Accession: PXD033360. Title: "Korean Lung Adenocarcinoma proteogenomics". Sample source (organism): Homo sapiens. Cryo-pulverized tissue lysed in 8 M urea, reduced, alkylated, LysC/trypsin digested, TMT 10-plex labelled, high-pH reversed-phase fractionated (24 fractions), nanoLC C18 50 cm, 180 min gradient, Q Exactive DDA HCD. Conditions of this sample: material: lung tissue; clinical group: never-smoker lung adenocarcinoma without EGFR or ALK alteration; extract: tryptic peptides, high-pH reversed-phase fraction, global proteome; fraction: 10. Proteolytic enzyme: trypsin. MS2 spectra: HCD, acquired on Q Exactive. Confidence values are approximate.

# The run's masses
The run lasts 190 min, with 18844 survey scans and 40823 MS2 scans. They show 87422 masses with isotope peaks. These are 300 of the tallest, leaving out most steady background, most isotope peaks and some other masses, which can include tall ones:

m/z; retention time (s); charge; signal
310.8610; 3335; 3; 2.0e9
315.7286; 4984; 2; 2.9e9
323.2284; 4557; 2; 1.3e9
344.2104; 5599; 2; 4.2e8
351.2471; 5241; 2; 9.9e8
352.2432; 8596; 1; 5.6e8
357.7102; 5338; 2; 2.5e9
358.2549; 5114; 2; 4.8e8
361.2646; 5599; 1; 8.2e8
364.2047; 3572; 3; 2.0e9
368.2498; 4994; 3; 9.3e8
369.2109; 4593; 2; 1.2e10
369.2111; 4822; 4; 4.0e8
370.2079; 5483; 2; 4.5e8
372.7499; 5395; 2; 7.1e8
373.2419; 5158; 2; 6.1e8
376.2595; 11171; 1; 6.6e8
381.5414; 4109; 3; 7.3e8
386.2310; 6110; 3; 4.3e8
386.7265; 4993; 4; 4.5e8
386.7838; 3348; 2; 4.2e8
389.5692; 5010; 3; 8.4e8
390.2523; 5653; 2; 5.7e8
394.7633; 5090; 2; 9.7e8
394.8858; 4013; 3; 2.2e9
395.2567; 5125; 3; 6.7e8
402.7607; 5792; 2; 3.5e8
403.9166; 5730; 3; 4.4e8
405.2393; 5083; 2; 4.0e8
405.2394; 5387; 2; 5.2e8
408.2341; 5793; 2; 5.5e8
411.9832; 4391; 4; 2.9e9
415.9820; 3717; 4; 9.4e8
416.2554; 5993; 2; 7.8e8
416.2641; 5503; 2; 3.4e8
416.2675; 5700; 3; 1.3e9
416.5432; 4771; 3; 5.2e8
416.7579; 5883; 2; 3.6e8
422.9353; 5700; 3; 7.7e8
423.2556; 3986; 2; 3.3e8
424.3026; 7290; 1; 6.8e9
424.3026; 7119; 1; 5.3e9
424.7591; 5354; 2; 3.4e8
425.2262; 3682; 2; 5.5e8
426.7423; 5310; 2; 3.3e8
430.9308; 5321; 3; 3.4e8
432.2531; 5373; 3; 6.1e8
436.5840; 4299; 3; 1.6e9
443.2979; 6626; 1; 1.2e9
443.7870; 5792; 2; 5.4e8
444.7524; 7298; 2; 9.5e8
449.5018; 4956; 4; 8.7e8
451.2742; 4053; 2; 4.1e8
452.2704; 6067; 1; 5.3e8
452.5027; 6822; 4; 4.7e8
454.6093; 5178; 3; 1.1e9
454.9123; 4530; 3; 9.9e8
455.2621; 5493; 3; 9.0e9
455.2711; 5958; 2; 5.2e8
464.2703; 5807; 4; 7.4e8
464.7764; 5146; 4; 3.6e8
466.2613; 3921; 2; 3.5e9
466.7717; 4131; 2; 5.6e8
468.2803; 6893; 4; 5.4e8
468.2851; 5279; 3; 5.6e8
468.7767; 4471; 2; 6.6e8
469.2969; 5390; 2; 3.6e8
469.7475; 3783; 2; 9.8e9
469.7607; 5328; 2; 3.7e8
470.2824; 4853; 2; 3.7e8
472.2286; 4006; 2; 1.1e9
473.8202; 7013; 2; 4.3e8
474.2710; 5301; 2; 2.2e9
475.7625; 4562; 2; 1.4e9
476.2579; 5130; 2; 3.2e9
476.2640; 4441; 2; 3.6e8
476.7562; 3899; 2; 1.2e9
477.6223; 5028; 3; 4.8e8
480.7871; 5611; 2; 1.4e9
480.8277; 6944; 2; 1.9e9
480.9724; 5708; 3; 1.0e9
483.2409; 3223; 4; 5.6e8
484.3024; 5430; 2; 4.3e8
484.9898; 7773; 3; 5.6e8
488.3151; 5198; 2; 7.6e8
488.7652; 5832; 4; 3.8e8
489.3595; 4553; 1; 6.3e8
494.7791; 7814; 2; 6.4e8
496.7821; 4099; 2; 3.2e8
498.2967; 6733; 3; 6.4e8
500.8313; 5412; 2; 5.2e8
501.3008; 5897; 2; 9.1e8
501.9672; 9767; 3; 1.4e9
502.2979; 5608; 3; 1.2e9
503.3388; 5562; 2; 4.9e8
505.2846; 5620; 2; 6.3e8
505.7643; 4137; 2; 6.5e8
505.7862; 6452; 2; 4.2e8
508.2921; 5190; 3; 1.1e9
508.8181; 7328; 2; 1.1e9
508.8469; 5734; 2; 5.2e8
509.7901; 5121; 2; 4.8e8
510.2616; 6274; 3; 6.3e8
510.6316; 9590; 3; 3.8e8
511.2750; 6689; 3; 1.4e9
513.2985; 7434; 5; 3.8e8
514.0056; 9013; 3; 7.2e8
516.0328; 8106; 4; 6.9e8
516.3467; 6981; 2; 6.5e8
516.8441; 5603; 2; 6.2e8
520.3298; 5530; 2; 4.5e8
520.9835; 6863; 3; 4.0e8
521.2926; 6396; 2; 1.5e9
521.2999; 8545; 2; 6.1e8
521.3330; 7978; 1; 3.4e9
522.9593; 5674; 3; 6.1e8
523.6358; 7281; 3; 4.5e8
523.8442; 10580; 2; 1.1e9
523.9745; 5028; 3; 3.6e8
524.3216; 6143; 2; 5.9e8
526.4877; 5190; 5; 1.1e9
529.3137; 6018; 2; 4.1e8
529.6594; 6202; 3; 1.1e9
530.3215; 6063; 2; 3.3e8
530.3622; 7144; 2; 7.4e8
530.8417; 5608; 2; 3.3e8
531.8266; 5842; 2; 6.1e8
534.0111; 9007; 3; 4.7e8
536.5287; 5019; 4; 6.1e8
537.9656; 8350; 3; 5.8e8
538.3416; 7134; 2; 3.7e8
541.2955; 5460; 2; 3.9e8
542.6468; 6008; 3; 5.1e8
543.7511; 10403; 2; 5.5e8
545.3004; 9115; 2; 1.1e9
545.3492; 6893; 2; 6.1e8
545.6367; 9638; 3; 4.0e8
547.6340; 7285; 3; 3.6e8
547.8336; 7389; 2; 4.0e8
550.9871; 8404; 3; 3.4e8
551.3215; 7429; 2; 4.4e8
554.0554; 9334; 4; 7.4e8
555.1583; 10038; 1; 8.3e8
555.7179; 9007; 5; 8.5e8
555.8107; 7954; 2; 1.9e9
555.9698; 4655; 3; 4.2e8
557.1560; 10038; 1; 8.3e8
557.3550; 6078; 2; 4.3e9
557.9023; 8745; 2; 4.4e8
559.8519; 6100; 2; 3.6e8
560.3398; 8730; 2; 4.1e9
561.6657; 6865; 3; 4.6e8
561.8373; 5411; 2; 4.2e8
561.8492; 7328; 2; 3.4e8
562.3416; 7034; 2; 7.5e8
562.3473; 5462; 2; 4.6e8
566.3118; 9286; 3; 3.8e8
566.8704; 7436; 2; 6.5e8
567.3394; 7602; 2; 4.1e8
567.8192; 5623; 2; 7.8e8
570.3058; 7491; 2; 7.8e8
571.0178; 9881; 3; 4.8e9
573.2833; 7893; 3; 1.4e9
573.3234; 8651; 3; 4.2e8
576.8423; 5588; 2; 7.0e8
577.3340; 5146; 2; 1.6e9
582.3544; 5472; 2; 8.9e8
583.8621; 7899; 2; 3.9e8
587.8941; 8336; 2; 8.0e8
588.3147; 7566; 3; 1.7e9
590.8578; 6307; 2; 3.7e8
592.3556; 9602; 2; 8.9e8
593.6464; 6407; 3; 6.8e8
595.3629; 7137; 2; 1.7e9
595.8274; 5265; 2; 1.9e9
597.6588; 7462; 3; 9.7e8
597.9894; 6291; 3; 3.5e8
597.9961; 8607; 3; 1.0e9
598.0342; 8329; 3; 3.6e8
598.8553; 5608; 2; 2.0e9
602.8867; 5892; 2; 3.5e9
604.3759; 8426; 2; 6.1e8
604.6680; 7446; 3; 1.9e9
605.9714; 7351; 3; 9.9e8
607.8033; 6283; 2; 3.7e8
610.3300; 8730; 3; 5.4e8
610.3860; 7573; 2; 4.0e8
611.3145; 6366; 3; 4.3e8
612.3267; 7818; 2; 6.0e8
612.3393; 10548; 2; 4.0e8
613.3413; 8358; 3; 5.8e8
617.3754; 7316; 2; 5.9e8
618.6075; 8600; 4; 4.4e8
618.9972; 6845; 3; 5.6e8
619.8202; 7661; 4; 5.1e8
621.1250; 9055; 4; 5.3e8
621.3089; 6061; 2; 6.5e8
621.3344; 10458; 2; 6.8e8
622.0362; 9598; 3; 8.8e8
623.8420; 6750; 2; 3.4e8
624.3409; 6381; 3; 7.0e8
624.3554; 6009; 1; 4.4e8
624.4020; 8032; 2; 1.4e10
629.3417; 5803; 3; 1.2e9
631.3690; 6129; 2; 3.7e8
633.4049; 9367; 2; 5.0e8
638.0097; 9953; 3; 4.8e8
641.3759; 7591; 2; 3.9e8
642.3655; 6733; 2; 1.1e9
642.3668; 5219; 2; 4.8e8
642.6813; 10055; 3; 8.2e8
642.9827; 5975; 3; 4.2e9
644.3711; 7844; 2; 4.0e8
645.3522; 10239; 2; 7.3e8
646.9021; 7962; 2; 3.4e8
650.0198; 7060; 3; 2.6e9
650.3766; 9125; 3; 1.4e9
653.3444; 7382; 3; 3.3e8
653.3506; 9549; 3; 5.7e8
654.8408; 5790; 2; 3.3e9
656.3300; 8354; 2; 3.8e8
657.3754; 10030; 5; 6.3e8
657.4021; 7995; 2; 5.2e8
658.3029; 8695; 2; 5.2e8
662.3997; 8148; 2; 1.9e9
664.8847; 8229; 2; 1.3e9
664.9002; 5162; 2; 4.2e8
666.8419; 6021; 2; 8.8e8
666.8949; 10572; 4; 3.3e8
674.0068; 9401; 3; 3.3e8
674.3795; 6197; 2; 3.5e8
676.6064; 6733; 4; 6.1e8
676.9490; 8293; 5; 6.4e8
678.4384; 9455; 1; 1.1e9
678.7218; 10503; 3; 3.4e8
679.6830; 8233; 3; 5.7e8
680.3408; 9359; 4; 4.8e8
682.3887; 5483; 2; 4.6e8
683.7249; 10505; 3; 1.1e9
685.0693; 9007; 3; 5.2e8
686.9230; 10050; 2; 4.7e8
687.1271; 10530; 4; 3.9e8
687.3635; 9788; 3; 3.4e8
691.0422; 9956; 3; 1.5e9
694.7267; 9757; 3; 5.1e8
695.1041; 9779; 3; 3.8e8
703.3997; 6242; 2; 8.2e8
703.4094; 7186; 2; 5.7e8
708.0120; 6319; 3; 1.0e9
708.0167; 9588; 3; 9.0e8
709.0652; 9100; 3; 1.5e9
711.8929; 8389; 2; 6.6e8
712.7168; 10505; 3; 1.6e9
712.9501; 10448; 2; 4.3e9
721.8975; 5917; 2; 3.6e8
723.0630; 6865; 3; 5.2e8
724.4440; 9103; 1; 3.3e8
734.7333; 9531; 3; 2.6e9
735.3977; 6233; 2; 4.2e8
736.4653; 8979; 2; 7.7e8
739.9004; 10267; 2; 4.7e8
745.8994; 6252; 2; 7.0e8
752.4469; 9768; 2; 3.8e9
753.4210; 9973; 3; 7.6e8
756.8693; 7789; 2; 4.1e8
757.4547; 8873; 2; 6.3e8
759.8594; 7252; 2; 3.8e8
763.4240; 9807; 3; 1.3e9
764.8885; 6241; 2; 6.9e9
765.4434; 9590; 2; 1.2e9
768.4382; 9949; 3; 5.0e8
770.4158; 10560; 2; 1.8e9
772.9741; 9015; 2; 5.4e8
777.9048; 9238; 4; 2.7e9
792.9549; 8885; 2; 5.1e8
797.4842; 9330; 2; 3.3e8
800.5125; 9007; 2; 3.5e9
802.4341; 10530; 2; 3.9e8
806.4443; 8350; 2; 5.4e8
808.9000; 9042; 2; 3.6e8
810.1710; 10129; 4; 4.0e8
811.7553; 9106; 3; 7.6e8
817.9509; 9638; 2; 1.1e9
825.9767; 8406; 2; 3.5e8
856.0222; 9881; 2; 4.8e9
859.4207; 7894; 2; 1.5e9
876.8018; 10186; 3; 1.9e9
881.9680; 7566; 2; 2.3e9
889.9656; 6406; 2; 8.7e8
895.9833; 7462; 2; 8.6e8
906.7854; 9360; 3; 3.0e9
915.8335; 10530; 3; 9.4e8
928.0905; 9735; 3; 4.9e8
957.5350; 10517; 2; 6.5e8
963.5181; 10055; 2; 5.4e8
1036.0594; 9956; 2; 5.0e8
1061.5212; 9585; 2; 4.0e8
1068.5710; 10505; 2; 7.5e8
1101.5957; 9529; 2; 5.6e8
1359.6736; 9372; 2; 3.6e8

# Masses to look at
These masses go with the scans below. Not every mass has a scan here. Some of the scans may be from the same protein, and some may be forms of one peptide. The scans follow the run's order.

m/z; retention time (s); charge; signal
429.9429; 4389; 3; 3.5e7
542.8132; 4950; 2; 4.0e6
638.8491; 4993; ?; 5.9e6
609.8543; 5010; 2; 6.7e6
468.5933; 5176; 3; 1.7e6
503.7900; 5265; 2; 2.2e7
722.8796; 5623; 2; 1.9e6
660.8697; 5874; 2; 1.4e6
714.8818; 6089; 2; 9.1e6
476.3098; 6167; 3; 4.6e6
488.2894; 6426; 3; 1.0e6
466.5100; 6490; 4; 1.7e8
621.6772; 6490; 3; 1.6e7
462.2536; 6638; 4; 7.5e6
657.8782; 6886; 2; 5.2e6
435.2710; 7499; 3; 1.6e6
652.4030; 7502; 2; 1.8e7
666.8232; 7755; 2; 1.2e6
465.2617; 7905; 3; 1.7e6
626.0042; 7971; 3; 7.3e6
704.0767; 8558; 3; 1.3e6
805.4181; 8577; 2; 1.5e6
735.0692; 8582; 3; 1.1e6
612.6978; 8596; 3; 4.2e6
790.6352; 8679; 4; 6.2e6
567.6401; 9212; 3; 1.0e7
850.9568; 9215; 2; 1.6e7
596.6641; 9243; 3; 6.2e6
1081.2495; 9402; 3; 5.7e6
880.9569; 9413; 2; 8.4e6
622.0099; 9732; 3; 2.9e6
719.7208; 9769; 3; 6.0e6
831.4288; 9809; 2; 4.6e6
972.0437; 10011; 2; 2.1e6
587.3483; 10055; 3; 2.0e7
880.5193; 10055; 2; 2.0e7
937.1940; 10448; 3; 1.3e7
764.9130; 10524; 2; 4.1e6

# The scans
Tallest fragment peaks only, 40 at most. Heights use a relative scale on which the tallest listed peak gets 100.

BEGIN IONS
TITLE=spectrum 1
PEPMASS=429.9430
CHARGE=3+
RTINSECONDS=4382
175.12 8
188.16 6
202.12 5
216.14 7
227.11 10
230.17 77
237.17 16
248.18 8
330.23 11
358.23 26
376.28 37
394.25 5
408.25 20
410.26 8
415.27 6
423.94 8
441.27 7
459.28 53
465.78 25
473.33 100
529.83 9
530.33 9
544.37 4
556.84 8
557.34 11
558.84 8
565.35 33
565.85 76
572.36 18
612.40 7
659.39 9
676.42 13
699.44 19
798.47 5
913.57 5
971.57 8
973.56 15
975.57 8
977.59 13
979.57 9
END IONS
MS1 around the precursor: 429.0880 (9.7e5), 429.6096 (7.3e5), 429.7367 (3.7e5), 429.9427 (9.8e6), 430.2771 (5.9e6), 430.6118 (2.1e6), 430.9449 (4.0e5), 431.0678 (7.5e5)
Suggested sequence: (tmt)-QTISRPK(tmt) [99%]
From: Immunoglobulin heavy constant mu (IGHM, P01871) (or a close relative)
Assignments: cleaved tag 230.17, y2^2+ 237.17, a1 330.23, b1 358.23, y1 376.28, b5^2+ 408.25, y5^2+ 415.27, parent-H2O^3+ 423.94, b2-H2O 441.27, b2 459.28, y2 473.33, a3 544.37, b3 572.36, y3-NH3 612.40, b4 659.39, y4-NH3 699.44, b5-NH3 798.47, y6-NH3 913.57

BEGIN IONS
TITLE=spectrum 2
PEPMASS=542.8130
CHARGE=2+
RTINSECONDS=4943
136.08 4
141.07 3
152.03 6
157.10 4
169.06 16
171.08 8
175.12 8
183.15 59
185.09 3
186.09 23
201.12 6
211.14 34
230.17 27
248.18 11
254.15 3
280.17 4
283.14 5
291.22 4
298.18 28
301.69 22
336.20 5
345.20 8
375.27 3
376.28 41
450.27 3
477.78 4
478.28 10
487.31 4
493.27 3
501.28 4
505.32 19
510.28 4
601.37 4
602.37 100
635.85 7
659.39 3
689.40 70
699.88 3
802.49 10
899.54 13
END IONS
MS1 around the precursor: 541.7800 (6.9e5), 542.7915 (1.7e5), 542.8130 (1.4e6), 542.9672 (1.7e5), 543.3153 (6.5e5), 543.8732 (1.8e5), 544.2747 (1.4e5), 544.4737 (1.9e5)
Suggested sequence: GQPLSPEK(tmt) [99%]
From: Immunoglobulin heavy constant mu (IGHM, P01871)
Assignments: int SP-CO 157.10, b2-NH3 169.06, int PL-CO 183.15, int SP 185.09, b2 186.09, int LS 201.12, int PL 211.14, cleaved tag 230.17, int PLS-H2O 280.17, b3 283.14, int PLS 298.18, y4-H2O^2+ 336.20, y4^2+ 345.20, y1 376.28, y6^2+ 450.27, y2-H2O 487.31, y2 505.32, y3 602.37, y4 689.40, y5 802.49, y6 899.54

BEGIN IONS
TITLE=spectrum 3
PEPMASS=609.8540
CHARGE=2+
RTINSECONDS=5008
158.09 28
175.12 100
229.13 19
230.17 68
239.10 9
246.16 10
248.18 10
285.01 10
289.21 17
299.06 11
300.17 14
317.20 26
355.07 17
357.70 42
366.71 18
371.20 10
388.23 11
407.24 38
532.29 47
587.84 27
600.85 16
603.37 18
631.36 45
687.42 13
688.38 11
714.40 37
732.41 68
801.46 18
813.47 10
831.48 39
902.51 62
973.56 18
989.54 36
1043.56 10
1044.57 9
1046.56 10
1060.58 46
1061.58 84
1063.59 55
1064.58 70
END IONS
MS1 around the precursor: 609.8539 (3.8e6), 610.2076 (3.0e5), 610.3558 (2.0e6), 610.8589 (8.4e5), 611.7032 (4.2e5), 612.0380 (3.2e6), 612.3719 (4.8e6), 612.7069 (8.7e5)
Suggested sequence: (tmt)-STNVTVAAAR [99%]
From: DBIRD complex subunit ZNF326 (ZNF326, Q5BKZ1)
Assignments: y1-NH3 158.09, y1 175.12, y2-NH3 229.13, cleaved tag 230.17, y2 246.16, a1 289.21, y3-NH3 300.17, b1 317.20, y4-NH3 371.20, y4 388.23, b3 532.29, parent-H2O^2+ 600.85, a4 603.37, b4 631.36, y7 687.42, b5-H2O 714.40, b5 732.41, y8 801.46, b6-H2O 813.47, b6 831.48, b7 902.51, b8 973.56

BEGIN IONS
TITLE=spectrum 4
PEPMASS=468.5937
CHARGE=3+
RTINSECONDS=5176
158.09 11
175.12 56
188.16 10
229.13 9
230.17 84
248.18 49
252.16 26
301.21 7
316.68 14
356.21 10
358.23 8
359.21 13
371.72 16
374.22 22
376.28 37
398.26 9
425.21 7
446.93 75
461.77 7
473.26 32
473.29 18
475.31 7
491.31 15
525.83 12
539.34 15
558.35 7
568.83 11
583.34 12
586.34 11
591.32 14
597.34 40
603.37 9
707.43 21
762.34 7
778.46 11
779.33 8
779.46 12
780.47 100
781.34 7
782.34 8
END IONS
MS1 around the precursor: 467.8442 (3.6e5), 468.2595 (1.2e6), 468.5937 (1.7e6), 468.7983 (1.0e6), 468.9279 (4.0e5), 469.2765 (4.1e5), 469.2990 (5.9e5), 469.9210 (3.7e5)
Suggested sequence: (tmt)-ENLRPM(ox)IER with an M+1 precursor [90%] or (tmt)-ENLRP(ox)MIER with an M+1 precursor [5%]
From: Dedicator of cytokinesis protein 8 (DOCK8, Q8NF50)
Assignments (first sequence): y1-NH3 158.09, y1 175.12, cleaved tag 230.17, b1 359.21, b4^2+ 371.72, parent-CH4SO^3+ 446.93, b2 473.26, a3 558.35, b3 586.34, y5-CH4SO 597.34

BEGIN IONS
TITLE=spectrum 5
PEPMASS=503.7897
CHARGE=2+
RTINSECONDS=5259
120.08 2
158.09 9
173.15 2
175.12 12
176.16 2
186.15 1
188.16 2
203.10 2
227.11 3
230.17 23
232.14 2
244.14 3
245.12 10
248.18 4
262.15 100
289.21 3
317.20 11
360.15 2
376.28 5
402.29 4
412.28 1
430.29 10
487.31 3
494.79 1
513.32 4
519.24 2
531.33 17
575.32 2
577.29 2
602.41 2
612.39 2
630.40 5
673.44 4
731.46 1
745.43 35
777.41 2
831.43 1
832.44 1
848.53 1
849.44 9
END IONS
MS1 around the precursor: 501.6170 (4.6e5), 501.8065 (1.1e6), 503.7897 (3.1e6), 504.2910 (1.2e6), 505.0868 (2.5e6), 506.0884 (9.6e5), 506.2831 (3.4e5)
Suggested sequence: (tmt)-SLTVDSR [99%]
From: Inter-alpha-trypsin inhibitor heavy chain H4 (ITIH4, Q14624)
Assignments: y1-NH3 158.09, y1 175.12, cleaved tag 230.17, y2-H2O 244.14, y2-NH3 245.12, y2 262.15, a1 289.21, b1 317.20, y3-NH3 360.15, a2 402.29, b2-H2O 412.28, b2 430.29, parent-H2O^2+ 494.79, b3-H2O 513.32, b3 531.33, y5 577.29, a4 602.41, b4-H2O 612.39, b4 630.40, b5 745.43

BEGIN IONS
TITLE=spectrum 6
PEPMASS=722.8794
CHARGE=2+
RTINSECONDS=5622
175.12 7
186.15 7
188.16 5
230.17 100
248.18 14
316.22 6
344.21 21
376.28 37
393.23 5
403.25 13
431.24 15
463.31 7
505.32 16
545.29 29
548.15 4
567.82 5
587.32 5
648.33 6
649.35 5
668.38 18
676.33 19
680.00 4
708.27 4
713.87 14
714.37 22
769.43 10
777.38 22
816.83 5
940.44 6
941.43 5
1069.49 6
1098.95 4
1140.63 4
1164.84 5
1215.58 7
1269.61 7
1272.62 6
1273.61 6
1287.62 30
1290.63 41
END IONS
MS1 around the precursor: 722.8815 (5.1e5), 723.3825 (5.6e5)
Suggested sequence: (tmt)-NSNMTYEK(tmt) [99%]
From: ETS-related transcription factor Elf-3 (ELF3, P78545)
Assignments: cleaved tag 230.17, a1 316.22, b1 344.21, y1 376.28, a2 403.25, b2 431.24, y2 505.32, b3 545.29, a4 648.33, y3 668.38, b4 676.33, parent-H2O^2+ 713.87, parent-NH3^2+ 714.37, y4 769.43, b5 777.38, b6 940.44, b7 1069.49

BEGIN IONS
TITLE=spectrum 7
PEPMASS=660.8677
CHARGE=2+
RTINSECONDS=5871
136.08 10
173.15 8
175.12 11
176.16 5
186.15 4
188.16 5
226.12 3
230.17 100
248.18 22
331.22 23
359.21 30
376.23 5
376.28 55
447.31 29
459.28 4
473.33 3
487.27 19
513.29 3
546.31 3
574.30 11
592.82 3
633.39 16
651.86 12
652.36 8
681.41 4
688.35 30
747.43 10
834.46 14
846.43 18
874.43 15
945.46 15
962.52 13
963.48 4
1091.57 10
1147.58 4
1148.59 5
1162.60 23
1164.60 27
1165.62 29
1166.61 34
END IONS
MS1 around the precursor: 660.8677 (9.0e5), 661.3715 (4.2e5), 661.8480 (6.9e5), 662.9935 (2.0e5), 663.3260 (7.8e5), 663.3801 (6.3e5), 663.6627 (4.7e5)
Suggested sequence: (tmt)-EQSNWAK(tmt) [99%]
From: 5'-3' exoribonuclease 1 (XRN1, Q8IZH2)
Assignments: cleaved tag 230.17, a1 331.22, b1 359.21, y1 376.28, y2 447.31, a2 459.28, b2 487.27, a3 546.31, b3 574.30, y3 633.39, parent-H2O^2+ 651.86, parent-NH3^2+ 652.36, b4 688.35, y4 747.43, y5 834.46, a5 846.43, b5 874.43, b6 945.46, y6 962.52

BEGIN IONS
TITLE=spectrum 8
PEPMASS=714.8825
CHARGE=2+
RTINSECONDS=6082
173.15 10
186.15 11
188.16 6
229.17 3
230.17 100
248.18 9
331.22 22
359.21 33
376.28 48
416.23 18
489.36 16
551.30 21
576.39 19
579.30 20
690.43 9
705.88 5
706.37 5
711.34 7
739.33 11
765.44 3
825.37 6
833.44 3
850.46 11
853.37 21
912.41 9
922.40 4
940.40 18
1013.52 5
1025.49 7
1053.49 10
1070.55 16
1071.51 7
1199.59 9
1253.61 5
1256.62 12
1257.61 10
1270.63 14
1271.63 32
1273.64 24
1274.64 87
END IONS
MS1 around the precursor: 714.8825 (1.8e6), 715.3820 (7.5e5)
Suggested sequence: (tmt)-EGYC(cam)NSLK(tmt) [99%]
From: Cytochrome c oxidase assembly factor 5 (COA5, Q86WW8)
Assignments: cleaved tag 230.17, a1 331.22, b1 359.21, y1 376.28, b2 416.23, y2 489.36, a3 551.30, y3 576.39, b3 579.30, y4 690.43, parent-H2O^2+ 705.88, parent-NH3^2+ 706.37, a4 711.34, b4 739.33, a5 825.37, y5-NH3 833.44, y5 850.46, b5 853.37, a6 912.41, b6-H2O 922.40, b6 940.40, y6 1013.52, a7 1025.49, b7 1053.49, y7 1070.55

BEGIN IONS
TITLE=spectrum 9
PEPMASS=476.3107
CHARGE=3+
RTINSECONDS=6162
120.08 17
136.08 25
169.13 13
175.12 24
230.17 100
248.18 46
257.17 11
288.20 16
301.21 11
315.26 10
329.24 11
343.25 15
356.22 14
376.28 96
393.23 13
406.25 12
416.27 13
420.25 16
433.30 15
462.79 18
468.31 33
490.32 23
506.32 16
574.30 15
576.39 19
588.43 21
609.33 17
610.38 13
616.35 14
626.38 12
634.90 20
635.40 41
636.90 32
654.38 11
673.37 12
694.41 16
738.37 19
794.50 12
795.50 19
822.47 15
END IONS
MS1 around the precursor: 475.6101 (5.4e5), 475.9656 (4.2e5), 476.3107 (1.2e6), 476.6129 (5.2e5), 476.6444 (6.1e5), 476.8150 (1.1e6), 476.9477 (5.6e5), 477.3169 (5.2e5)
Suggested sequence: (tmt)-VRPQ(deam)QLVK(tmt) [90%] or (tmt)-VRPQQ(deam)LVK(tmt) [5%]
From: Inter-alpha-trypsin inhibitor heavy chain H4 (ITIH4, Q14624)
Assignments (first sequence): cleaved tag 230.17, b1 329.24, b4^2+ 356.22, y1 376.28, b5^2+ 420.25, b2-NH3 468.31, y3 588.43, b4-NH3 694.41, b5-NH3 822.47

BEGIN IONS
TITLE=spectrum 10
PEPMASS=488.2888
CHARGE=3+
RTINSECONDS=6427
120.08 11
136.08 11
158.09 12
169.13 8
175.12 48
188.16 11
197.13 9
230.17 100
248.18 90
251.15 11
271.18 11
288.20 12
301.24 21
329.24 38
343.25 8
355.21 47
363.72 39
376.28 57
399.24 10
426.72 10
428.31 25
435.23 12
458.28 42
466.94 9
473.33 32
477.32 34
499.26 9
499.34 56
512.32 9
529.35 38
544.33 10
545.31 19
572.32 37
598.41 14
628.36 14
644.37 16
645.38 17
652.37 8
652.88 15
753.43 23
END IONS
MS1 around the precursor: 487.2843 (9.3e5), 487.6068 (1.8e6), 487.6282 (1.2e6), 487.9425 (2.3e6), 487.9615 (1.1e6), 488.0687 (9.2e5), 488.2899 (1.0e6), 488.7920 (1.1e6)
Suggested sequence: (tmt)-VVAVSDGETK(tmt) [99%]
From: 5'-3' exoribonuclease 1 (XRN1, Q8IZH2)
Assignments: cleaved tag 230.17, a1 301.24, b1 329.24, y1 376.28, b2 428.31, y2 477.32, b3 499.34, b4 598.41, y4-H2O 645.38

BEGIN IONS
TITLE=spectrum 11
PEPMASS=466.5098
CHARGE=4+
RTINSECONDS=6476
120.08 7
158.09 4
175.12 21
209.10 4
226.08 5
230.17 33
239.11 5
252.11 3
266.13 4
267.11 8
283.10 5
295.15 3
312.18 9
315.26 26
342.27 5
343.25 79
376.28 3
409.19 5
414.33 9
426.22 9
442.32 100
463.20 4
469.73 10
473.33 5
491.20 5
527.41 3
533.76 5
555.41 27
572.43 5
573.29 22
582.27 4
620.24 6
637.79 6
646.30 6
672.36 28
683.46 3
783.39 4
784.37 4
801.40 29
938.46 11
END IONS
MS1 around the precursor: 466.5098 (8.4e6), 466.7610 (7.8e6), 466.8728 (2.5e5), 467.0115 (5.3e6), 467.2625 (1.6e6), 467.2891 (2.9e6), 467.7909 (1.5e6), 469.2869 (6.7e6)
Suggested sequence: (tmt)-IVLQNGAHEVFNHR [99%]
From: Quinone oxidoreductase (CRYZ, Q08257)
Assignments: imm F 120.08, y1-NH3 158.09, y1 175.12, int AH 209.10, cleaved tag 230.17, int HE-CO 239.11, int NH 252.11, int GAH 266.13, int HE 267.11, y2-NH3 295.15, y2 312.18, a1 315.26, b1 343.25, y3-NH3 409.19, a2 414.33, y3 426.22, b2 442.32, y7^2+ 469.73, a3 527.41, y9^2+ 533.76, b3 555.41, y4 573.29, y10-NH3^2+ 582.27, y11-NH3^2+ 646.30, y5 672.36, b4 683.46, y6-H2O 783.39, y6-NH3 784.37, y6 801.40, y7 938.46

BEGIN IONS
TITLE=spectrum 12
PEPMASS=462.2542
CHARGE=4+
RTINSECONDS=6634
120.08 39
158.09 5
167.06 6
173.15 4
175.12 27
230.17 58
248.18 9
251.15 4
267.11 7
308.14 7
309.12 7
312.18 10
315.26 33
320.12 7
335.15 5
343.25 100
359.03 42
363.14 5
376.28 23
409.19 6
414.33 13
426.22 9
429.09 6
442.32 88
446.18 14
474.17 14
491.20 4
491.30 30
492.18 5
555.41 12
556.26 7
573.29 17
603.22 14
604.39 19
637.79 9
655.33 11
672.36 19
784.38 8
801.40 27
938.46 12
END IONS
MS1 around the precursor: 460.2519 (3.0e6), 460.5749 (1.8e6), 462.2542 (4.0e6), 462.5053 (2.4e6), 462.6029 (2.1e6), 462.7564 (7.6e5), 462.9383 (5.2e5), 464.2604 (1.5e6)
Suggested sequence: (tmt)-IVLQN(-nh3)GAHEVFNHR [40%] or (tmt)-IVLQ(-nh3)NGAHEVFNHR [30%]
From: Quinone oxidoreductase (CRYZ, Q08257), if the peptide is right
Assignments (first sequence): imm F 120.08, y1-NH3 158.09, y1 175.12, cleaved tag 230.17, int HE 267.11, y2 312.18, a1 315.26, b1 343.25, int N(-nh3)GAH 363.14, y3-NH3 409.19, a2 414.33, y3 426.22, b2 442.32, b3 555.41, y4-NH3 556.26, y4 573.29, y11-NH3^2+ 637.79, y5-NH3 655.33, y5 672.36, y6-NH3 784.38, y6 801.40, y7 938.46

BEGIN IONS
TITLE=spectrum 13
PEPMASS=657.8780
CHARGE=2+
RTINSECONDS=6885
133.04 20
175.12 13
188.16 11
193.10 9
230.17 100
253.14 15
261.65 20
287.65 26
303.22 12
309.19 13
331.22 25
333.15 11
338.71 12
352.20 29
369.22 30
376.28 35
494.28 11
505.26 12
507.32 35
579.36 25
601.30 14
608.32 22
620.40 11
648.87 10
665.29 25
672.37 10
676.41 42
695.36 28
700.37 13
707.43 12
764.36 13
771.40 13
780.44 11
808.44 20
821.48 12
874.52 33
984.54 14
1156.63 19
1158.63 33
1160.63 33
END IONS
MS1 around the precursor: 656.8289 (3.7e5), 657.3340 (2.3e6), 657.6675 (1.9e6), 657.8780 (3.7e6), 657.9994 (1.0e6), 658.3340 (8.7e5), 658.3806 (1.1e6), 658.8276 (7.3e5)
Suggested sequence: (tmt)-TYNSIMK(tmt) [99%]
From: Actin, alpha skeletal muscle (ACTA1, P68133) (or a close relative)
Assignments: cleaved tag 230.17, a1 303.22, b1 331.22, y1 376.28, b2 494.28, y2 507.32, b3 608.32, y3 620.40, parent-H2O^2+ 648.87, b4 695.36, y4 707.43, a5 780.44, b5 808.44, y5 821.48, y6 984.54

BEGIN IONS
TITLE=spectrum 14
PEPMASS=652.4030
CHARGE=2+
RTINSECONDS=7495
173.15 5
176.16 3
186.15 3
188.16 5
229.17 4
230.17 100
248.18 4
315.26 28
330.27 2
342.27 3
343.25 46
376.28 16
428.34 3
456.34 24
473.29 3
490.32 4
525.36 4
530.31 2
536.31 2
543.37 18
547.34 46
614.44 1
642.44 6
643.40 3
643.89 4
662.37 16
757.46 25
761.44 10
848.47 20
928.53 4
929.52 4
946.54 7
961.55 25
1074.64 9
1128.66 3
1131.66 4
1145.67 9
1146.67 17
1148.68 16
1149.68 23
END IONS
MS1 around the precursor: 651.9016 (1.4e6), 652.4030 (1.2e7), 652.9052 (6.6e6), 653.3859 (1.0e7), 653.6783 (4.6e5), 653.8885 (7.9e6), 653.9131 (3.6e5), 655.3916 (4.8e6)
Suggested sequence: (tmt)-ILSVDGNK(tmt) [99%]
From: Transcription elongation factor SPT5 (SUPT5H, O00267)
Assignments: cleaved tag 230.17, a1 315.26, b1 343.25, y1 376.28, a2 428.34, b2 456.34, y2-NH3 473.29, y2 490.32, b3-H2O 525.36, y3-NH3 530.31, b3 543.37, y3 547.34, a4 614.44, b4 642.44, parent-H2O^2+ 643.40, parent-NH3^2+ 643.89, y4 662.37, b5 757.46, y5 761.44, y6 848.47, b7 928.53, y7 961.55

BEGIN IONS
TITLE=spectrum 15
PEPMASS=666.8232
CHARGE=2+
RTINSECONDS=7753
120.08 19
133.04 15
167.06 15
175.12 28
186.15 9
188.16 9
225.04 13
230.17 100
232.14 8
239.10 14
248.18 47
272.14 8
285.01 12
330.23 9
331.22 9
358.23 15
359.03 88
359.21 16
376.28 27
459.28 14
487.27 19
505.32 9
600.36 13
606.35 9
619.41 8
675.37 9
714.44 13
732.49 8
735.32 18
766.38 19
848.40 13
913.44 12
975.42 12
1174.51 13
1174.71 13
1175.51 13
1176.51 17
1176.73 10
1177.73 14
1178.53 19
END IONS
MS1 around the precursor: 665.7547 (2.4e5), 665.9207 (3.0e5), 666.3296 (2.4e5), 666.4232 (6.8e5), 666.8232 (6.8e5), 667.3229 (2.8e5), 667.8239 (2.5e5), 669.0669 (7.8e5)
Suggested sequence: (tmt)-QTFC(cam)FMNR [99%]
From: Actin filament-associated protein 1 (AFAP1, Q8N556)
Assignments: imm F 120.08, imm C(cam) 133.04, y1 175.12, cleaved tag 230.17, y2-NH3 272.14, a1 330.23, b1 358.23, b2 459.28, b3 606.35, b4 766.38, b5 913.44, y7 975.42

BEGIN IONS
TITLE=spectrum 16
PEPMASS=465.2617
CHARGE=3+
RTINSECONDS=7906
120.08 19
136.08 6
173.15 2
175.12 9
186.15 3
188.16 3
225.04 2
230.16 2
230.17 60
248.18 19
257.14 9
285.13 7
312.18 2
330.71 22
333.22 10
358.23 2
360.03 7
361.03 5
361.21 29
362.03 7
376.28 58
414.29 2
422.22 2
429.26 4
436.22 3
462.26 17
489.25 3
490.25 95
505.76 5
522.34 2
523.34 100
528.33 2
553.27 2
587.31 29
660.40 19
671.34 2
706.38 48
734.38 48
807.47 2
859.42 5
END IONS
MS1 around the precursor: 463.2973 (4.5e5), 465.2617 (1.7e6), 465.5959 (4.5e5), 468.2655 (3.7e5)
Suggested sequence: (tmt)-MEPFHFK(tmt) [99%]
From: Plasma protease C1 inhibitor (SERPING1, P05155)
Assignments: imm F 120.08, cleaved tag 230.17, int FH-CO 257.14, int FH 285.13, y3^2+ 330.71, a1 333.22, b1 361.21, y1 376.28, b5^2+ 436.22, a2 462.26, b2 490.25, y2 523.34, b3 587.31, y3 660.40, a4 706.38, b4 734.38, y4 807.47

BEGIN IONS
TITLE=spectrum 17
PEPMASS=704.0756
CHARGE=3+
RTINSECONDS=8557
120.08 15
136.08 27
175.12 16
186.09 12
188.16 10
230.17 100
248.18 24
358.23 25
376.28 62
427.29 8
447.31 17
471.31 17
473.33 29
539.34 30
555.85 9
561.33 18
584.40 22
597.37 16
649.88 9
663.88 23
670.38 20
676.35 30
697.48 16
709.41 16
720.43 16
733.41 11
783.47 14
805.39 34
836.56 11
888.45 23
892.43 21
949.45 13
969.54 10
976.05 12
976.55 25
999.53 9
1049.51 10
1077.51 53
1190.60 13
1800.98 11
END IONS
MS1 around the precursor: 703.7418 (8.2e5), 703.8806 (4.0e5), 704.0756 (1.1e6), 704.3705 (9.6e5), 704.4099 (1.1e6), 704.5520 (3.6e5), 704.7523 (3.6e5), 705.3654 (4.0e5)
Suggested sequence: (tmt)-QLLLRQESELMYK(tmt) with an M+1 precursor [99%]
From: MICAL-like protein 2 (MICALL2, Q8IY33)
Assignments: imm Y 136.08, cleaved tag 230.17, b1 358.23, y1 376.28, b5^2+ 427.29, b2 471.31, y2 539.34, b7^2+ 555.85, b3 584.40, b9^2+ 663.88, y3 670.38, b4 697.48, b10^2+ 720.43, y4 783.47, b5-NH3 836.56, y6 999.53

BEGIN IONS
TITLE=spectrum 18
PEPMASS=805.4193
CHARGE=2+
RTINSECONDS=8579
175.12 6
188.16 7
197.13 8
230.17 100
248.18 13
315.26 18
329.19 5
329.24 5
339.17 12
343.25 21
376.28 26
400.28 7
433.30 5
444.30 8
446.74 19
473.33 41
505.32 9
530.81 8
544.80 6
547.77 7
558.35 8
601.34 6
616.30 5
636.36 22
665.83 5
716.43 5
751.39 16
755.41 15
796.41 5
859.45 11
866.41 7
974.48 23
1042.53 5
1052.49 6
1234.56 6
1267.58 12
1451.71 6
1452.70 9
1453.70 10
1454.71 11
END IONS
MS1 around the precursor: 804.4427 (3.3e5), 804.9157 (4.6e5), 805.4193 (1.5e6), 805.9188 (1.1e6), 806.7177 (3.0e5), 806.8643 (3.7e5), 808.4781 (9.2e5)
Suggested sequence: (tmt)-ITNWDDMEK(tmt) [99%]
From: Actin, alpha skeletal muscle (ACTA1, P68133) (or a close relative)
Assignments: cleaved tag 230.17, a1 315.26, b1 343.25, y1 376.28, b2 444.30, y2 505.32, b3 558.35, y3 636.36, y4 751.39, parent-H2O^2+ 796.41, b5 859.45, y5 866.41, b6 974.48, y6 1052.49, b8 1234.56, y8 1267.58

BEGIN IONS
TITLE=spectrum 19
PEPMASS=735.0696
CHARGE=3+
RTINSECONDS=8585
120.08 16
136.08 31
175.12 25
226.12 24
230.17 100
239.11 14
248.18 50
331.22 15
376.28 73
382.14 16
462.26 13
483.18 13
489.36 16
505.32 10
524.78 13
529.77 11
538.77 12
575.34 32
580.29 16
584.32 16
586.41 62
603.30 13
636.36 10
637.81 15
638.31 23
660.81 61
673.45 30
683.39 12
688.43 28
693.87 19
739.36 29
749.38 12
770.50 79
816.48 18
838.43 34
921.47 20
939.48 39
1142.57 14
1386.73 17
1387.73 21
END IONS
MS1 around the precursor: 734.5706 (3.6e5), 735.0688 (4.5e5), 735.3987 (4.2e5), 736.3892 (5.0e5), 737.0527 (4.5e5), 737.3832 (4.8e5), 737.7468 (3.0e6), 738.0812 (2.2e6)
Suggested sequence: (tmt)-FTC(cam)TVTHT(fo)DLPSPLK(tmt) [90%]
From: Immunoglobulin heavy constant mu (IGHM, P01871) (or a close relative)
Assignments: imm F 120.08, cleaved tag 230.17, int TH 239.11, y1 376.28, int HT(fo)D 382.14, int THT(fo)D 483.18, y2 489.36, b7-H2O^2+ 529.77, b7^2+ 538.77, y3 586.41, b8^2+ 603.30, b3 638.31, b9^2+ 660.81, y4 673.45, b4 739.36, y5 770.50, b5 838.43, b6-H2O 921.47, b6 939.48

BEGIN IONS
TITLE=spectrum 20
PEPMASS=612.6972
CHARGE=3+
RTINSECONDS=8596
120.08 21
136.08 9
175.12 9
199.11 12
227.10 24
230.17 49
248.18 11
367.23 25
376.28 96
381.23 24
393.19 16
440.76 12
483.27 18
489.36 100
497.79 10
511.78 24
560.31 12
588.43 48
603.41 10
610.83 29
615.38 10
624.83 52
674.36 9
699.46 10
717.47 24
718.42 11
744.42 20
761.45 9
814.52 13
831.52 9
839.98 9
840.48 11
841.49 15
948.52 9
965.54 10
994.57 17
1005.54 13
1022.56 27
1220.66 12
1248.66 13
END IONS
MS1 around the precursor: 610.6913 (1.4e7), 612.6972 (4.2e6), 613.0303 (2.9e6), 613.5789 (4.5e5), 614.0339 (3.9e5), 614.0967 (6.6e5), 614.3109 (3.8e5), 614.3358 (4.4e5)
Suggested sequence: (tmt)-RVFEFGGPEVLK(tmt) [99%]
From: Quinone oxidoreductase (CRYZ, Q08257)
Assignments: imm F 120.08, int PE-CO 199.11, int PE 227.10, cleaved tag 230.17, y1 376.28, b4^2+ 381.23, b6^2+ 483.27, y2 489.36, b7^2+ 511.78, b8^2+ 560.31, y3 588.43, b3-NH3 615.38, b9^2+ 624.83, b10^2+ 674.36, y4-H2O 699.46, y4 717.47, b4-NH3 744.42, b4 761.45, y5 814.52, b6-NH3 948.52, b6 965.54, a7 994.57, b7-NH3 1005.54, b7 1022.56, a9 1220.66, b9 1248.66

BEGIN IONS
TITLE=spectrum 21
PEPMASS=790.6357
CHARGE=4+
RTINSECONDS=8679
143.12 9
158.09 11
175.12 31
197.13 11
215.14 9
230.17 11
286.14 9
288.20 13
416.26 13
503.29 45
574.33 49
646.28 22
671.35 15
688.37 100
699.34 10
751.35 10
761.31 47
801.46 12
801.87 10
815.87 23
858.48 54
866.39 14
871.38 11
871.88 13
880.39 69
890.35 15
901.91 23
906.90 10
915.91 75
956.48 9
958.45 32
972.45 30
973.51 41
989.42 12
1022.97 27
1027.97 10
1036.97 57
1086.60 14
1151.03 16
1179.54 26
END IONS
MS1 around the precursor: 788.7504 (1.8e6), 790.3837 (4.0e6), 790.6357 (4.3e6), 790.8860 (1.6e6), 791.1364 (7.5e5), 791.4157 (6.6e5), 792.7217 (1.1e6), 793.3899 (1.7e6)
Suggested sequence: none found

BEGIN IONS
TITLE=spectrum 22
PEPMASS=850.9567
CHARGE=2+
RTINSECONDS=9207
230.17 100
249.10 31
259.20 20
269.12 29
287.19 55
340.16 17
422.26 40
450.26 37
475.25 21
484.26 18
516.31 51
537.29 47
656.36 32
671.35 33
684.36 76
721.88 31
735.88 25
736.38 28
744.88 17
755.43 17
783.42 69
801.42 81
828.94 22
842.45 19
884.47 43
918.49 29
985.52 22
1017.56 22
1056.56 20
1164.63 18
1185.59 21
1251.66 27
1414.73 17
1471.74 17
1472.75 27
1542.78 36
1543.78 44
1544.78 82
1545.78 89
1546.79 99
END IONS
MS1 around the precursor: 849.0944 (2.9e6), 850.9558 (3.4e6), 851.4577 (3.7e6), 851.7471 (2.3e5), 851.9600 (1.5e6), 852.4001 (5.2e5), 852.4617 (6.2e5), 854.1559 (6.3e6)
Suggested sequence: (tmt)-GYSFVTTAEREIV [99%]
From: Actin, alpha skeletal muscle (ACTA1, P68133) (or a close relative)
Assignments: cleaved tag 230.17, a1 259.20, b1 287.19, a2 422.26, b2 450.26, y4 516.31, b3 537.29, a4 656.36, b10^2+ 671.35, b4 684.36, b11^2+ 735.88, b11^2+ isotope 736.38, a5 755.43, b5 783.42, b6 884.47, y8 918.49, b7 985.52, y9 1017.56, b8 1056.56, y10 1164.63, b9 1185.59, y11 1251.66, y12 1414.73

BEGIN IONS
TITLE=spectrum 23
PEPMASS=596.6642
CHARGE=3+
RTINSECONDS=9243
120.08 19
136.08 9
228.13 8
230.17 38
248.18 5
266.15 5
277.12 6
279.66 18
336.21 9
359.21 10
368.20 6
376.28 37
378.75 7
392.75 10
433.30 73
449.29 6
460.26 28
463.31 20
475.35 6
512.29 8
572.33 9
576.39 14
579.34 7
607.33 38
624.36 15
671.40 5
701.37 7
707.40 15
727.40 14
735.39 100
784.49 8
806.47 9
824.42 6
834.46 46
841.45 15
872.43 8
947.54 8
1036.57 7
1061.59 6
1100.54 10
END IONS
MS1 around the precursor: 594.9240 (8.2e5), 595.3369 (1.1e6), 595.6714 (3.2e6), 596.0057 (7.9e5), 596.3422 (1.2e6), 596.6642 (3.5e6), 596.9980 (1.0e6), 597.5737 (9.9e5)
Suggested sequence: (tmt)-ETFQVLNMYGK(tmt) [99%]
From: Transcription elongation factor SPT5 (SUPT5H, O00267)
Assignments: imm F 120.08, imm Y 136.08, int QV 228.13, cleaved tag 230.17, b1 359.21, y1 376.28, y2 433.30, b2 460.26, a3 579.34, b3 607.33, a4 707.40, y4 727.40, b4 735.39, a5 806.47, y5-NH3 824.42, b5 834.46, y5 841.45, b6 947.54, y7-NH3 1036.57, b7 1061.59

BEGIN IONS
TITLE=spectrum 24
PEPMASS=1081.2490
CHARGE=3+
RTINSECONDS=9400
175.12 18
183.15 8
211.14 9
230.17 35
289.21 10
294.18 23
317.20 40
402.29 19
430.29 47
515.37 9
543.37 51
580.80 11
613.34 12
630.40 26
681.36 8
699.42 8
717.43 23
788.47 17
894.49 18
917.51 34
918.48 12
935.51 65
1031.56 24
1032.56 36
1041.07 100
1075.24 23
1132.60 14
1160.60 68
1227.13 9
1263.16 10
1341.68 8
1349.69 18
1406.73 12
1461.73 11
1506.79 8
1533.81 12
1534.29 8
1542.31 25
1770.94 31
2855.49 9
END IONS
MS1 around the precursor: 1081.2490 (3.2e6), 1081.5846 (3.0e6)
Suggested sequence: (tmt)-SLLSSAENEPPVPLVSNWRPPQPINNR with an M+1 precursor [99%]
From: Carbonic anhydrase 3 (CA3, P07451)
Assignments: y1 175.12, int PL-CO 183.15, int PL 211.14, cleaved tag 230.17, a1 289.21, int PPV 294.18, b1 317.20, a2 402.29, b2 430.29, a3 515.37, b3 543.37, y5 613.34, b4 630.40, b5-H2O 699.42, b5 717.43, b6 788.47, y15^2+ 894.49, b7 917.51, y8-NH3 918.48, y8 935.51, b8 1031.56, y18-NH3^2+ 1032.56, y18^2+ 1041.07, parent-NH3^3+ 1075.24, a9 1132.60, b9 1160.60, y21^2+ 1227.13, y24^2+ 1349.69, y12-NH3 1461.73, b26^2+ 1533.81, y15-NH3 1770.94

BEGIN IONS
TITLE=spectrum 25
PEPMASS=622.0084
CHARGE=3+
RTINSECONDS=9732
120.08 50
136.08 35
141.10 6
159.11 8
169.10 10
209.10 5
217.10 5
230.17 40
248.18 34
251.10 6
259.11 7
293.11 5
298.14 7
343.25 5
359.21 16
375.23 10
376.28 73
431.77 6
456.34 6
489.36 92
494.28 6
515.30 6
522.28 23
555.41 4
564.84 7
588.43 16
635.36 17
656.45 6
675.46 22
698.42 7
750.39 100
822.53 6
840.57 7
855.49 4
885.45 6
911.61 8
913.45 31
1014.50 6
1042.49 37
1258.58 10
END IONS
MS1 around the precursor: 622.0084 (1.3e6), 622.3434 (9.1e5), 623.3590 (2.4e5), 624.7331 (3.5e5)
Suggested sequence: (tmt)-EYIDYEFSVLK(tmt) [99%]
From: 5'-3' exoribonuclease 1 (XRN1, Q8IZH2)
Assignments: imm F 120.08, imm Y 136.08, cleaved tag 230.17, int YE 293.11, b1 359.21, y1 376.28, y2 489.36, a2 494.28, b2 522.28, y3 588.43, b3 635.36, y4 675.46, b4 750.39, y5 822.53, a5 885.45, b5 913.45, a6 1014.50, b6 1042.49, b8-H2O 1258.58

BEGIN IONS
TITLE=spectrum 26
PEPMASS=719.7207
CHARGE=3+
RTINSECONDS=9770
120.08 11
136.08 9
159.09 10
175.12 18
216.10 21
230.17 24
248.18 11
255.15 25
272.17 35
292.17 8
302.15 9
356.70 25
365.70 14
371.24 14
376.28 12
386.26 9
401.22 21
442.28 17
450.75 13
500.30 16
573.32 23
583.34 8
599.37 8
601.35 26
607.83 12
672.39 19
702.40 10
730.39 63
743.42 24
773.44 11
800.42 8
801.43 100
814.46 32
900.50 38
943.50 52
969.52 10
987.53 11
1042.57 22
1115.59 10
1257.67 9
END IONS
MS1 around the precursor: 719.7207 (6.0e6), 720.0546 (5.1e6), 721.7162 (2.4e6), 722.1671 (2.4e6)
Suggested sequence: (tmt)-GVNTEAVSQVEAAVMAVPR [99%]
From: KN motif and ankyrin repeat domain-containing protein 1 (KANK1, Q14678)
Assignments: y1 175.12, int NT 216.10, cleaved tag 230.17, y2-NH3 255.15, y2 272.17, int AVM 302.15, y3 371.24, b2 386.26, y4 442.28, b3 500.30, y5 573.32, b4-H2O 583.34, b4 601.35, y6 672.39, a5 702.40, b5 730.39, y7 743.42, a6 773.44, b6 801.43, y8 814.46, b7 900.50, y9 943.50, b8-H2O 969.52, b8 987.53, y10 1042.57, b9 1115.59, y12 1257.67

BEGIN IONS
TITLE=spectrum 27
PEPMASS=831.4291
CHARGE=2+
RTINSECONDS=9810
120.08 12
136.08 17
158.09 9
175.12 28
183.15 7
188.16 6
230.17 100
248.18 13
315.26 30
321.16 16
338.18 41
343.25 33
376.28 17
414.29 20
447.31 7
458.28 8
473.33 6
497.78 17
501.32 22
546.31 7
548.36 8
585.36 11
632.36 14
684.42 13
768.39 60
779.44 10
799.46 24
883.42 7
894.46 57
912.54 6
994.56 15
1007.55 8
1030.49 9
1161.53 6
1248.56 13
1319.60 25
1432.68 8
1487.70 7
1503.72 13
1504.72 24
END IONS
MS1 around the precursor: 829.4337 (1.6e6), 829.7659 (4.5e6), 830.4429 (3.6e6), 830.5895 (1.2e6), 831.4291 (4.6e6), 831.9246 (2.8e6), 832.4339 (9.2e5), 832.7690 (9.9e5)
Suggested sequence: (tmt)-IASMFDLTSEYR [90%]
From: Dedicator of cytokinesis protein 8 (DOCK8, Q8NF50)
Assignments: imm F 120.08, imm Y 136.08, y1-NH3 158.09, y1 175.12, cleaved tag 230.17, a1 315.26, y2-NH3 321.16, y2 338.18, b1 343.25, b2 414.29, a3 473.33, b3 501.32, b4 632.36, y6 768.39, b5 779.44, y7 883.42, b6 894.46, b7 1007.55, y8 1030.49, y9 1161.53, y10 1248.56, y11 1319.60

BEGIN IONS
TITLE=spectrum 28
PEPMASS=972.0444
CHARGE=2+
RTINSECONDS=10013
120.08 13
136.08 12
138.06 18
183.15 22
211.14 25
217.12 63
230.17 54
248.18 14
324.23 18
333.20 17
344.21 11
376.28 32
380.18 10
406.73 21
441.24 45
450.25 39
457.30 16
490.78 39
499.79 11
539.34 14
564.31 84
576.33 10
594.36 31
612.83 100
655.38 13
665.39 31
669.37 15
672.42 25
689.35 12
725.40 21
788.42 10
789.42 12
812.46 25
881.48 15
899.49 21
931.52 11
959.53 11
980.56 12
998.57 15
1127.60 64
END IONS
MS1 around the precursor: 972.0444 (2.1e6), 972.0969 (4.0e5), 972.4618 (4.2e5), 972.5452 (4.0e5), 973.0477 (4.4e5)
Suggested sequence: (tmt)-NLHAFSVEPLLIYPT [99%]
From: Procollagen galactosyltransferase 1 (COLGALT1, Q8NBJ5)
Assignments: imm F 120.08, imm Y 136.08, int PL-CO 183.15, int PL 211.14, y2 217.12, cleaved tag 230.17, int PLL 324.23, b1 344.21, y3 380.18, b2 457.30, b7-H2O^2+ 490.78, b7^2+ 499.79, b8^2+ 564.31, b3 594.36, b9^2+ 612.83, b4 665.39, b10^2+ 669.37, b5 812.46, b6-H2O 881.48, b6 899.49, b7-H2O 980.56, b7 998.57, b8 1127.60

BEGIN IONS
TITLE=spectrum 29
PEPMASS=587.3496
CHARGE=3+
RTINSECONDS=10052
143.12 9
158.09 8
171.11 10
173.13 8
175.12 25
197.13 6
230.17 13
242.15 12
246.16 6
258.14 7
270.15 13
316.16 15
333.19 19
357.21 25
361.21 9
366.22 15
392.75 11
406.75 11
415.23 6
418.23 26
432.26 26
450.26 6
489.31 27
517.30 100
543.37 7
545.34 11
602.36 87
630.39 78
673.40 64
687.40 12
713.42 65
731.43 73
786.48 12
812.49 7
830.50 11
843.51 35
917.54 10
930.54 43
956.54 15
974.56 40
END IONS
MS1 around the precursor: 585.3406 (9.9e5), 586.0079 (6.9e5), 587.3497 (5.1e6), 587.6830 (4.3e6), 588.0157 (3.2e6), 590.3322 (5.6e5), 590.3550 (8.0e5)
Suggested sequence: (tmt)-MGVITVSGLAGLVSAR [99%]
From: MICOS complex subunit MIC27 (APOOL, Q6UXV4)
Assignments: int GL-CO 143.12, y1-NH3 158.09, int GL 171.11, y1 175.12, cleaved tag 230.17, int GLA 242.15, y2 246.16, int SGL 258.14, y3-NH3 316.16, y3 333.19, int VSGL 357.21, b1 361.21, y4-NH3 415.23, b2 418.23, y4 432.26, a3 489.31, b3 517.30, y5 545.34, y6 602.36, b4 630.39, y7 673.40, b5-H2O 713.42, b5 731.43, y8 786.48, b6-H2O 812.49, b6 830.50, y9 843.51, b7 917.54, y10 930.54, b8-H2O 956.54, b8 974.56

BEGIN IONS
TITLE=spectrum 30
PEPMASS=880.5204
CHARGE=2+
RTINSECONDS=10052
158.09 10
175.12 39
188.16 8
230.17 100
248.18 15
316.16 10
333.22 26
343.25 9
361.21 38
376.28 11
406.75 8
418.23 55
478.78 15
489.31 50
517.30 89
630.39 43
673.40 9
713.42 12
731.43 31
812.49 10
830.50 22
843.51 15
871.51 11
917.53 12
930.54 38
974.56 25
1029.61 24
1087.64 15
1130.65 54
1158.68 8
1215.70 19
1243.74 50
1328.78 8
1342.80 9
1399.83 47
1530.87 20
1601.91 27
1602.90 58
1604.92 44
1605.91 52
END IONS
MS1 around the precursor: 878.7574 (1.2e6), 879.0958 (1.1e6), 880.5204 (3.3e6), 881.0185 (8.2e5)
Same neutral mass as scan 29, at another charge and at about the same time. Recurring here: that scan's b5, b6, b7, b8, y1, y7, y9 and y10.
Suggested sequence: (tmt)-MGVITVSGLAGLVSAR [99%]
From: MICOS complex subunit MIC27 (APOOL, Q6UXV4)
Assignments: y1-NH3 158.09, y1 175.12, cleaved tag 230.17, y3-NH3 316.16, a1 333.22, b1 361.21, b2 418.23, a3 489.31, b3 517.30, b4 630.39, y7 673.40, b5-H2O 713.42, b5 731.43, b6-H2O 812.49, b6 830.50, y9 843.51, parent-H2O^2+ 871.51, b7 917.53, y10 930.54, b8 974.56, y11 1029.61, b9 1087.64, y12 1130.65, b10 1158.68, b11 1215.70, y13 1243.74, b12 1328.78, y14 1342.80, y15 1399.83

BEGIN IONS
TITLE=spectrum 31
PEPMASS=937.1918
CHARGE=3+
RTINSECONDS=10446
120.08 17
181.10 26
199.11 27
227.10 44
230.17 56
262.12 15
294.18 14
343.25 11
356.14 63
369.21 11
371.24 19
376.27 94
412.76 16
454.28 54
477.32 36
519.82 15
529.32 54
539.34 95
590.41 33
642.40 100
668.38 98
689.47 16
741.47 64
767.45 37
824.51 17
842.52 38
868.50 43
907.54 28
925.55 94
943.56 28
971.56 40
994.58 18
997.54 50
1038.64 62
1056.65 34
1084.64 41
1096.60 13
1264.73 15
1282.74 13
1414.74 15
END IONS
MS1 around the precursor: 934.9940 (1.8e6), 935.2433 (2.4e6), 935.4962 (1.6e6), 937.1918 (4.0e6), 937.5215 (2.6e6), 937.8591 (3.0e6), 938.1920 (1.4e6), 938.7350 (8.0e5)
Suggested sequence: (tmt)-LGEIVTTIPT(fo)IGFNVETVEYK(tmt) [85%]
From: ADP-ribosylation factor 1 (ARF1, P84077) (or a close relative)
Assignments: imm F 120.08, int PT(fo)-CO 199.11, int PT(fo) 227.10, cleaved tag 230.17, int FN 262.12, b1 343.25, y1 376.27, b3 529.32, y2 539.34, b4 642.40, y3 668.38, b5 741.47, y4 767.45, b6-H2O 824.51, b6 842.52, y5 868.50, b7-H2O 925.55, b7 943.56, y6 997.54, b8-H2O 1038.64, b8 1056.65, y7 1096.60, b10-H2O 1264.73, b10 1282.74, y10 1414.74

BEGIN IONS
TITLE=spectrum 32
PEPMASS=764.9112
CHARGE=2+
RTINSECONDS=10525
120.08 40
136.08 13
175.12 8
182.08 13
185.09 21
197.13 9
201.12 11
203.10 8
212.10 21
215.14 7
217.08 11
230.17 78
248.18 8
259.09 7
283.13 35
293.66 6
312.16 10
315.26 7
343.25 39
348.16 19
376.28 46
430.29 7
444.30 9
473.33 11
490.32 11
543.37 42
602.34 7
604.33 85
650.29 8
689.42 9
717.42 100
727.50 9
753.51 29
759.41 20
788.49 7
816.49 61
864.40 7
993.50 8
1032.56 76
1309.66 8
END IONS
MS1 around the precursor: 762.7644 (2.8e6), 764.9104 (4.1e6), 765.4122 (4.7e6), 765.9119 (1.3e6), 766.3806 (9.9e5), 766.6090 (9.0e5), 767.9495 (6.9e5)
Suggested sequence: (tmt)-LTC(cam)LVTDLTTY [99%]
From: Immunoglobulin heavy constant mu (IGHM, P01871) (or a close relative)
Assignments: imm Y 136.08, y1 182.08, int TT-H2O 185.09, int LT-H2O 197.13, int VT 201.12, int TT 203.10, int LT 215.14, int TD 217.08, cleaved tag 230.17, y2 283.13, a1 315.26, b1 343.25, b2 444.30, b3 604.33, a4 689.42, b4 717.42, a5 788.49, b5 816.49, b7 1032.56

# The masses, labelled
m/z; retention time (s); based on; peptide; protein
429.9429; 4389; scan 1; (tmt)-QTISRPK(tmt); IGHM (or a close relative)
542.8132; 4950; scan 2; GQPLSPEK(tmt); IGHM
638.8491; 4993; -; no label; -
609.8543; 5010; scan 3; (tmt)-STNVTVAAAR; ZNF326
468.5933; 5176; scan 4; (tmt)-ENLRPM(ox)IER with an M+1 precursor (site uncertain); DOCK8
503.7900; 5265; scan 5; (tmt)-SLTVDSR; ITIH4
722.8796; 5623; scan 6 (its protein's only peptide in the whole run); (tmt)-NSNMTYEK(tmt); ELF3 (rests on one peptide)
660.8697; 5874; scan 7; (tmt)-EQSNWAK(tmt); XRN1
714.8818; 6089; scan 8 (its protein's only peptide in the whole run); (tmt)-EGYC(cam)NSLK(tmt); COA5 (rests on one peptide)
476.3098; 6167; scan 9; (tmt)-VRPQ(deam)QLVK(tmt) (site uncertain); ITIH4
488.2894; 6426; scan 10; (tmt)-VVAVSDGETK(tmt); XRN1
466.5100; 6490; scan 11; (tmt)-IVLQNGAHEVFNHR; CRYZ
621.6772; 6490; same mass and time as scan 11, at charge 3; (tmt)-IVLQNGAHEVFNHR; CRYZ
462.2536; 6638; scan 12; (tmt)-IVLQN(-nh3)GAHEVFNHR (only a guess); CRYZ, if the peptide is right
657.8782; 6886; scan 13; (tmt)-TYNSIMK(tmt); ACTA1 (or a close relative)
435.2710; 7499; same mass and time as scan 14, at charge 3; (tmt)-ILSVDGNK(tmt); SUPT5H
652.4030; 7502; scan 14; (tmt)-ILSVDGNK(tmt); SUPT5H
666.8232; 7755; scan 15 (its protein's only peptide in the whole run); (tmt)-QTFC(cam)FMNR; AFAP1 (rests on one peptide)
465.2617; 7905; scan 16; (tmt)-MEPFHFK(tmt); SERPING1
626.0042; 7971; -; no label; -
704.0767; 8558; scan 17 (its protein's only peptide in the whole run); (tmt)-QLLLRQESELMYK(tmt) with an M+1 precursor; MICALL2 (rests on one peptide)
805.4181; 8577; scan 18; (tmt)-ITNWDDMEK(tmt); ACTA1 (or a close relative)
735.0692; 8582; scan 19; (tmt)-FTC(cam)TVTHT(fo)DLPSPLK(tmt); IGHM (or a close relative)
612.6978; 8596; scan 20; (tmt)-RVFEFGGPEVLK(tmt); CRYZ
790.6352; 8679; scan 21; no label; -
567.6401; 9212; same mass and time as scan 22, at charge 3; (tmt)-GYSFVTTAEREIV; ACTA1 (or a close relative)
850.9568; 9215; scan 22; (tmt)-GYSFVTTAEREIV; ACTA1 (or a close relative)
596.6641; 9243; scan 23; (tmt)-ETFQVLNMYGK(tmt); SUPT5H
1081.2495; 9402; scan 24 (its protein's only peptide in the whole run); (tmt)-SLLSSAENEPPVPLVSNWRPPQPINNR with an M+1 precursor; CA3 (rests on one peptide)
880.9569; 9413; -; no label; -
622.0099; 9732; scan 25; (tmt)-EYIDYEFSVLK(tmt); XRN1
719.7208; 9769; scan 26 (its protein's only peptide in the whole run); (tmt)-GVNTEAVSQVEAAVMAVPR; KANK1 (rests on one peptide)
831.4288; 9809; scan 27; (tmt)-IASMFDLTSEYR; DOCK8
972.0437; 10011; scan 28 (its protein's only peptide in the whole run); (tmt)-NLHAFSVEPLLIYPT; COLGALT1 (rests on one peptide)
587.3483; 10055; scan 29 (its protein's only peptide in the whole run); (tmt)-MGVITVSGLAGLVSAR; APOOL (rests on one peptide)
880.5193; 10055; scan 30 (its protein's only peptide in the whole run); (tmt)-MGVITVSGLAGLVSAR; APOOL (rests on one peptide)
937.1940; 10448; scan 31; (tmt)-LGEIVTTIPT(fo)IGFNVETVEYK(tmt); ARF1 (or a close relative)
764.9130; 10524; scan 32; (tmt)-LTC(cam)LVTDLTTY; IGHM (or a close relative)

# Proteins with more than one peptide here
- Scans 1, 2, 19 and 32: 4 peptides of Immunoglobulin heavy constant mu (IGHM, P01871). These scans cover residues 242-252, 301-322 and 369-376 of its 474 residues. 3 of the peptides could also come from a close relative.
- Scans 4 and 27: 2 peptides of Dedicator of cytokinesis protein 8 (DOCK8, Q8NF50). These scans cover residues 1143-1154 and 2055-2063 of its 2099 residues.
- Scans 5 and 9: 2 peptides of Inter-alpha-trypsin inhibitor heavy chain H4 (ITIH4, Q14624). These scans cover residues 37-43 and 163-170 of its 930 residues.
- Scans 7, 10 and 25: 3 peptides of 5'-3' exoribonuclease 1 (XRN1, Q8IZH2). These scans cover residues 256-266, 727-736 and 766-772 of its 1706 residues.
- Scans 11 and 20: 2 peptides of Quinone oxidoreductase (CRYZ, Q08257). These scans cover residues 12-23 and 188-201 of its 329 residues. Scan 12 may belong here too.
- Scans 13, 18 and 22: 3 peptides of Actin, alpha skeletal muscle (ACTA1, P68133). These scans cover residues 78-86, 199-211 and 280-286 of its 377 residues. Each could also come from a close relative.
- Scans 14 and 23: 2 peptides of Transcription elongation factor SPT5 (SUPT5H, O00267). These scans cover residues 440-447 and 556-566 of its 1087 residues.